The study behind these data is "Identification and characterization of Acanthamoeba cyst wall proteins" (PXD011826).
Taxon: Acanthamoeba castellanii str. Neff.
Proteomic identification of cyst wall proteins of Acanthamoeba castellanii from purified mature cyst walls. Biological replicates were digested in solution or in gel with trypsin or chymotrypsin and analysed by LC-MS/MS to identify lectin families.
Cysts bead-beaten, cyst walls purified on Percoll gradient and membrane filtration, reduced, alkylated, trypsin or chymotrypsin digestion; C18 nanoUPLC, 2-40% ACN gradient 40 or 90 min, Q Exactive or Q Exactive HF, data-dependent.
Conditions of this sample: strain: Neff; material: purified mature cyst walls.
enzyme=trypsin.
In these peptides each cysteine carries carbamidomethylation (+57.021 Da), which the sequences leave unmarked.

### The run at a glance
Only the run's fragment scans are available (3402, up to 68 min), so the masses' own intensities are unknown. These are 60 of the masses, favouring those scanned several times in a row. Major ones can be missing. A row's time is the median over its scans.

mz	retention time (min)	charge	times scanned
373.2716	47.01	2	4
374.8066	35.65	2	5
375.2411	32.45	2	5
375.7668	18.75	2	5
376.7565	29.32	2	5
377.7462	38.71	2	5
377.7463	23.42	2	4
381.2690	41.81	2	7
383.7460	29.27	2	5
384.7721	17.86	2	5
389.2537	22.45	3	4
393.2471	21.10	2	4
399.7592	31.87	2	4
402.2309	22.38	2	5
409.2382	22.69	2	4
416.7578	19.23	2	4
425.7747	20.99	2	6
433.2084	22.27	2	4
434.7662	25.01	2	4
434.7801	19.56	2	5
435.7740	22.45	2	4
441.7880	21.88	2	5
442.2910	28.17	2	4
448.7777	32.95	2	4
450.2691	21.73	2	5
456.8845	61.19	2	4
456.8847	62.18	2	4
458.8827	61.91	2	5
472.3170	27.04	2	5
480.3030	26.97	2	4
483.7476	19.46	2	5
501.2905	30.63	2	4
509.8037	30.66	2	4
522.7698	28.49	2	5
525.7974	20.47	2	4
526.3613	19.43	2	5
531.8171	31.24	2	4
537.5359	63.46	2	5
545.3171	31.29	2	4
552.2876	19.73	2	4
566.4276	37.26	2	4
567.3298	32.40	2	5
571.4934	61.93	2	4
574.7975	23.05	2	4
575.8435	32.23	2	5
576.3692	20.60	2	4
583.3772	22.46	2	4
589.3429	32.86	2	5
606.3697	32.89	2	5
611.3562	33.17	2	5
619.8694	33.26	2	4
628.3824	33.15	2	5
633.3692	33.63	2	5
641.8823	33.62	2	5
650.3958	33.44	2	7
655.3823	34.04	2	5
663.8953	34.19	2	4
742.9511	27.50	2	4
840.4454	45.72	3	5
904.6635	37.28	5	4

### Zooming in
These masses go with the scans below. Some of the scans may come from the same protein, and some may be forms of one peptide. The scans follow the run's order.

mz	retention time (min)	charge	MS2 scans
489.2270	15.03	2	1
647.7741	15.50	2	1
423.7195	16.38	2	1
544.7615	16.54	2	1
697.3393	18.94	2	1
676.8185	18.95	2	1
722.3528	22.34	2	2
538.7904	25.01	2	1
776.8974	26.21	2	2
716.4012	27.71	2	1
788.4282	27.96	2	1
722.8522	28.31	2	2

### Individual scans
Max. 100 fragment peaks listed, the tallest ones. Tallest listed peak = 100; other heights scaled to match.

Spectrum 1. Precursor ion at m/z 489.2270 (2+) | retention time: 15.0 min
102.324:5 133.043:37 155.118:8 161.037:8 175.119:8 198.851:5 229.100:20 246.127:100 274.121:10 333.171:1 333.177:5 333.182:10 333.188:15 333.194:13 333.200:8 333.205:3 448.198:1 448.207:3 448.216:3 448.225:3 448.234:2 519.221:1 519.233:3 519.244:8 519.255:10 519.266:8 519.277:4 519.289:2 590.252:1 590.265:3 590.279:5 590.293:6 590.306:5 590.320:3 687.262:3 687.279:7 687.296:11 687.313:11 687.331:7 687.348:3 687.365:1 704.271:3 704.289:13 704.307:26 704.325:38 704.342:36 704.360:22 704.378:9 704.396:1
Peak annotations:
y1 +R 175.119
y3 +AS 333.188
y4 +D 448.216
y5 +A 519.255
y6 +A 590.293
y7 +N 704.325
b2 +CL 274.121
y7-NH3 687.313
a1 133.043
a2 246.127
Interpretation: CLNAADASR, probability 99%

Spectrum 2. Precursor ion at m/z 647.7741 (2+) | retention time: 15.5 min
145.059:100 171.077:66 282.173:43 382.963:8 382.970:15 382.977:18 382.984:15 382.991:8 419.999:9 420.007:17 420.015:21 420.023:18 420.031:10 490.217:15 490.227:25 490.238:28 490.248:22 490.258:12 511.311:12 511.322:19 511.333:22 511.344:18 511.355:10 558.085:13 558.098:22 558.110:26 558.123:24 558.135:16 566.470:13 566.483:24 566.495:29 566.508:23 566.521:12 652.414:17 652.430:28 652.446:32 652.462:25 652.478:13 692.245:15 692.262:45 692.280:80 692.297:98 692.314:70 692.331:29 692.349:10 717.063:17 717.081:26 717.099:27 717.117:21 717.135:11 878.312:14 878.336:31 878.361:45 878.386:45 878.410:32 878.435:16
Peak annotations:
y4 490.238
y6 +SD 692.297
y7 +W 878.386
b2 +SG 145.059
Interpretation: SGAGGSWSDNSNR, probability 90%

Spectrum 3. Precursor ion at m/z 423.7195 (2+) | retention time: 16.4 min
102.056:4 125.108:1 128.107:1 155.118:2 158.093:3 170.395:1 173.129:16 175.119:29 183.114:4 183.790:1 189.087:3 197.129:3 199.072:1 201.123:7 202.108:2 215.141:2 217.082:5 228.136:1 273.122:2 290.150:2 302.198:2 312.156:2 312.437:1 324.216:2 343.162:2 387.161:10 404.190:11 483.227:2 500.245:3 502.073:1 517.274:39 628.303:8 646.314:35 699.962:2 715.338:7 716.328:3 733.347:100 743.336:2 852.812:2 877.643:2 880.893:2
Peak annotations:
y1 +R 175.119
y2 +D 290.150
y3 +N 404.190
y4 +L 517.274
y5 +E 646.314
y6 +S 733.347
b2 +LS 201.123
y1-NH3 158.093
y2-NH3 273.122
y3-NH3 387.161
y4-NH3 500.245
y5-H2O 628.303
y6-H2O 715.338
y6-NH3 716.328
b2-H2O 183.114
b3-H2O 312.156
a2 173.129
SE-CO internal 189.087
SE-H2O internal 199.072
SE internal 217.082
LN internal 228.136
LND internal 343.162
immonium E 102.056
Interpretation: LSELNDR, probability 99%

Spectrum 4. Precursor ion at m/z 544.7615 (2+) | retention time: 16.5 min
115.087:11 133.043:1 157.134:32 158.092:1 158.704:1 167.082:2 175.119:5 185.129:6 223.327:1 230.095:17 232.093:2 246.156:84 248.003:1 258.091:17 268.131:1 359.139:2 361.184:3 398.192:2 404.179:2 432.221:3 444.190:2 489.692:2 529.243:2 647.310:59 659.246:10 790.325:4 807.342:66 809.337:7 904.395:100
Peak annotations:
y1 +R 175.119
y2 +A 246.156
y3 +D 361.184
y4 +A 432.221
y6 +TN 647.310
y7 +C 807.342
y7++ 404.179
y8 +P 904.395
b2 +AL 185.129
y1-NH3 158.092
y5-NH3 529.243
y8-NH3++ 444.190
a2 157.134
PC-CO internal 230.095
PC internal 258.091
PCT internal 359.139
PCTNAD internal 659.246
immonium C(cam) 133.043
Interpretation: ALPCTNADAR, probability 99%

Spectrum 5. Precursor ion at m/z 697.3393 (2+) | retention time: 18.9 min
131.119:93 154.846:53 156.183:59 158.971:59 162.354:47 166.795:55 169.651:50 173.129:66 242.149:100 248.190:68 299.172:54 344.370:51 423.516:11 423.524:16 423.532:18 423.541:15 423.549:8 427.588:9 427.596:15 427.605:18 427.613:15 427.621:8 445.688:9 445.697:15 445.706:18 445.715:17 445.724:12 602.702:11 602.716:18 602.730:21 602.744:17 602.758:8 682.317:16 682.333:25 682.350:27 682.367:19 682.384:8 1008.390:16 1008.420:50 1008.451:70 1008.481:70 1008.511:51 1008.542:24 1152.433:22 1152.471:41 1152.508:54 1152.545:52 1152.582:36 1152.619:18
Peak annotations:
y6 682.350
y9 +PND 1008.481
y11 +GS 1152.545
b2 +IQ 242.149
b3 +G 299.172
Interpretation: IQGSPNDTTASFR, probability 70%

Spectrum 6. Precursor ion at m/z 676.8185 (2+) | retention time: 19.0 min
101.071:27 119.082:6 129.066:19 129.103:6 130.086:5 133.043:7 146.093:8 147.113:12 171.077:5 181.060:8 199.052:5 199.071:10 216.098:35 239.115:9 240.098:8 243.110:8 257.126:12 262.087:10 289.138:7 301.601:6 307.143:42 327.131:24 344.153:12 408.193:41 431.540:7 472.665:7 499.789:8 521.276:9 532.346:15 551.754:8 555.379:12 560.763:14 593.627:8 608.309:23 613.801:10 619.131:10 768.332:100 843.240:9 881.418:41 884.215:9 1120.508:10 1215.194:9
Peak annotations:
y1 +K 147.113
y2 +C 307.143
y3 +T 408.193
y4 +L 521.276
y5 +S 608.309
y6 +C 768.332
y7 +I 881.418
b2 +TN 216.098
b3 +Q 344.153
y1-H2O 129.103
y1-NH3 130.086
y9-NH3 1120.508
y9-NH3++ 560.763
b2-NH3 199.071
b3-NH3 327.131
NQ internal 243.110
QQ internal 257.126
TC internal 262.087
immonium Q 101.071
immonium C(cam) 133.043
Interpretation: TNQQICSLTCK, probability 99%

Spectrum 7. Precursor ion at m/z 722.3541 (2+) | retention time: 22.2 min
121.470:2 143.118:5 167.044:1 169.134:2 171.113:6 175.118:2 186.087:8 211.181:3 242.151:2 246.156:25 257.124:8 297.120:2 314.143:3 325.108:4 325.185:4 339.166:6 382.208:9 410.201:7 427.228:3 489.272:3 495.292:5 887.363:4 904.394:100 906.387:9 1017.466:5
Relative to scan 4, this peptide measures about 355.19 Da heavier. Shared peaks include that scan's y1, y2 and y8.
Peak annotations:
y1 +R 175.118
y2 +A 246.156
y8 904.394
y9 +L 1017.466
b2 +GI 171.113
b3 +A 242.151
b5 +NA 427.228
y8-NH3 887.363
b4-NH3 339.166
b5-NH3 410.201
a2 143.118
AN internal 186.087
ANA internal 257.124
Interpretation: GIANALPCTNADAR, probability 90%

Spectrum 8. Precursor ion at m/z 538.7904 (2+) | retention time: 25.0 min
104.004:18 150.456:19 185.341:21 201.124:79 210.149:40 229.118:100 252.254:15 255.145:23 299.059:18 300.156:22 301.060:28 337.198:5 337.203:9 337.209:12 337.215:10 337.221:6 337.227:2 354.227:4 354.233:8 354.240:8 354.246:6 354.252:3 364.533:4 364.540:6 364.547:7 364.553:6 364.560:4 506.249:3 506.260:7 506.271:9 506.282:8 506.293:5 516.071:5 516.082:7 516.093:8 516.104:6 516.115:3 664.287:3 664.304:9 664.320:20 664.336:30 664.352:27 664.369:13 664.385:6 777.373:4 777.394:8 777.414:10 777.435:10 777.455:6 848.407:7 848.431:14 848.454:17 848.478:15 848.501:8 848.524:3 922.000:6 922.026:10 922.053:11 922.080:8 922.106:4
Peak annotations:
y6 664.336
y7 +L 777.435
y8 +A 848.454
b2 +DL 229.118
b3 +A 300.156
a2 201.124
Interpretation: DLALSPTGRF, probability 30%

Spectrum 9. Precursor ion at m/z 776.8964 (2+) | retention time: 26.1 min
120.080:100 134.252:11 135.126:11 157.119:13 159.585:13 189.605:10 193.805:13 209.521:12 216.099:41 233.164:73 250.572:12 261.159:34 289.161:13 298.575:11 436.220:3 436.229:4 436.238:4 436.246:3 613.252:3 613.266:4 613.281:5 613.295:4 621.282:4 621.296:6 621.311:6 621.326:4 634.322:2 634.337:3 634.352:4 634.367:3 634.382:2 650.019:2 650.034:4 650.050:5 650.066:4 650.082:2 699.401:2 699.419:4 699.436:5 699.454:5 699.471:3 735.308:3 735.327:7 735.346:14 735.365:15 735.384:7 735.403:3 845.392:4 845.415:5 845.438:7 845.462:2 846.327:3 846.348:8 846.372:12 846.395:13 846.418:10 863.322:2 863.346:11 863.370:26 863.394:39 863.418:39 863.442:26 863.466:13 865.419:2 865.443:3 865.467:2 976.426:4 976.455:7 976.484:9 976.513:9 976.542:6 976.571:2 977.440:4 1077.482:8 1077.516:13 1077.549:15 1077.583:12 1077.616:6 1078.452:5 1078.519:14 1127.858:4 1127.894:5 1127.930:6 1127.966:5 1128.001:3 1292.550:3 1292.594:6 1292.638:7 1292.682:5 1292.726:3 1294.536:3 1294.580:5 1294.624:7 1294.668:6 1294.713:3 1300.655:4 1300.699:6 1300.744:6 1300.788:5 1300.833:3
Peak annotations:
y3 +GGR 289.161
y4 +F 436.229
y6 +GQ 621.311
y7 +N 735.346
y8 +Q 863.418
y9 +I 976.484
y10 +T 1077.549
y13 +GSA 1292.638
b2 +LF 261.159
y8-NH3 846.395
a2 233.164
GSA internal 216.099
immonium F 120.080
Interpretation: LFGSATIQNGQFGGR, probability 99%

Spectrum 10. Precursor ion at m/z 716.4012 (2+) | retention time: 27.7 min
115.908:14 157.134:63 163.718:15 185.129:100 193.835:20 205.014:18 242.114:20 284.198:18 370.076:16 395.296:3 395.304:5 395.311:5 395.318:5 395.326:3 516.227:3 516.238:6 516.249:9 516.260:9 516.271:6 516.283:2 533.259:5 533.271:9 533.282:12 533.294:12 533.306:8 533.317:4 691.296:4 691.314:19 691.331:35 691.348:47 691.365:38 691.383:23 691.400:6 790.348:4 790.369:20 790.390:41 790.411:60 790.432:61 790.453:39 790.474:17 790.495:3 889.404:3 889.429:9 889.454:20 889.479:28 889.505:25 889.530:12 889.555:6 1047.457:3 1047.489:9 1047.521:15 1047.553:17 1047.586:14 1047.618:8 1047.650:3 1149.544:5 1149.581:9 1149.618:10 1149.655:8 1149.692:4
Peak annotations:
y4 533.282
y6 +SA 691.348
y7 +V 790.411
y8 +V 889.479
y10 +GT 1047.553
b2 +AL 185.129
b3 +V 284.198
y4-NH3 516.260
a2 157.134
Interpretation: ALVTGTVVSAPNFR, probability 99%

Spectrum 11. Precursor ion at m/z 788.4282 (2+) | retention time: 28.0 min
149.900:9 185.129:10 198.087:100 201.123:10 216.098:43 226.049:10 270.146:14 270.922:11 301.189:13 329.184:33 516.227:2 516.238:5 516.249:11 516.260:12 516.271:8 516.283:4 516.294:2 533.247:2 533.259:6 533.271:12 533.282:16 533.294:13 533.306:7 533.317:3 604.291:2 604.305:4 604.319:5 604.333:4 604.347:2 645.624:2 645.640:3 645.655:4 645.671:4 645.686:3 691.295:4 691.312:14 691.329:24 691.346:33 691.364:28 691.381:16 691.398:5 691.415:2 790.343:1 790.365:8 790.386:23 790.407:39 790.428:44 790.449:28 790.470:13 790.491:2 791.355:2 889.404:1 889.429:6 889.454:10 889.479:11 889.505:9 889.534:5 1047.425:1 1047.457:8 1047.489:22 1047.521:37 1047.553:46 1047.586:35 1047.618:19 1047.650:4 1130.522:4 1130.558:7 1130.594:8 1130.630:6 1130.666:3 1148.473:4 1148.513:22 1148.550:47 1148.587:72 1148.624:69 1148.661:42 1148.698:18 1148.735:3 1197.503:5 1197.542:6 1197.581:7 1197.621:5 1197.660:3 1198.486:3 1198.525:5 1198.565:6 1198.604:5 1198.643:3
Relative to scan 10, the neutral mass is about 144.05 Da heavier. Shared peaks include scan 10's y4, y6, y7, y8 and y10. Shifted by that mass: scan 10's b2 to 329.184 (b4 here).
Peak annotations:
y4 533.282
y5 +A 604.319
y6 +S 691.346
y7 +V 790.428
y8 +V 889.479
y10 +GT 1047.553
y11 +T 1148.624
b3 +GSA 216.098
b4 +L 329.184
y4-NH3 516.260
y11-H2O 1130.594
b3-H2O 198.087
a4 301.189
Interpretation: GSALVTGTVVSAPNFR, probability 99%

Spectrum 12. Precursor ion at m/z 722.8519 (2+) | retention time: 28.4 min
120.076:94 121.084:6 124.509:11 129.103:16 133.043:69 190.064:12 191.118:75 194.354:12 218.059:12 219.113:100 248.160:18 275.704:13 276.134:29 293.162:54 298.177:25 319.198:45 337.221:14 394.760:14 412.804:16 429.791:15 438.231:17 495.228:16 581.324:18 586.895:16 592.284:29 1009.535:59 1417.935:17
Peak annotations:
y2 +TK 248.160
y3 +A 319.198
y5 +YV 581.324
y9 1009.535
b2 +FA 219.113
b3 +G 276.134
y1-H2O 129.103
a2 191.118
GC-CO internal 190.064
GC internal 218.059
PSL internal 298.177
SLMY internal 495.228
PSLMY internal 592.284
immonium C(cam) 133.043
Interpretation: FAGCPSLMYVATK, probability 99%

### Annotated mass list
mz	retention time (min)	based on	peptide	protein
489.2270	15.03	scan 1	CLNAADASR	Choice-of-anchor A domain-containing protein (L8H9Z6)
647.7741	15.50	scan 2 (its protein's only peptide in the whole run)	SGAGGSWSDNSNR	Carbohydrate binding domain cbm49 protein (L8GSU2) (rests on one peptide)
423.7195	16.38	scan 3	LSELNDR	Uncharacterized protein (L8GDY5)
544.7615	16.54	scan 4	ALPCTNADAR	Choice-of-anchor A domain-containing protein (L8H9Z6)
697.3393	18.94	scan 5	IQGSPNDTTASFR (uncertain)	Choice-of-anchor A domain-containing protein (L8H9Z6), if the peptide is right
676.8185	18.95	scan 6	TNQQICSLTCK	Choice-of-anchor A domain-containing protein (L8H9Z6)
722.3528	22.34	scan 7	GIANALPCTNADAR	Choice-of-anchor A domain-containing protein (L8H9Z6)
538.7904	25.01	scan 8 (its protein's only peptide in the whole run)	DLALSPTGRF (only a guess)	GAR domain-containing protein (L8HCF8), if the peptide is right (rests on one peptide)
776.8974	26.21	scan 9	LFGSATIQNGQFGGR	Choice-of-anchor A domain-containing protein (L8H9Z6)
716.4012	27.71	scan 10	ALVTGTVVSAPNFR	Choice-of-anchor A domain-containing protein (L8H9Z6)
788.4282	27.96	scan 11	GSALVTGTVVSAPNFR	Choice-of-anchor A domain-containing protein (L8H9Z6)
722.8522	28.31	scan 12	FAGCPSLMYVATK	Uncharacterized protein (L8GDY5)

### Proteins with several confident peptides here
- Scans 1, 4, 6, 7, 9, 10 and 11: 7 peptides of Choice-of-anchor A domain-containing protein (ACA1_157320, L8H9Z6). These scans cover residues 191-205, 218-231, 251-266, 296-306 and 328-336 of its 1429 residues. Scan 5 may belong here too.
- Scans 3 and 12: 2 peptides of Uncharacterized protein (ACA1_145900, L8GDY5). These scans cover residues 370-382 and 588-594 of its 1101 residues.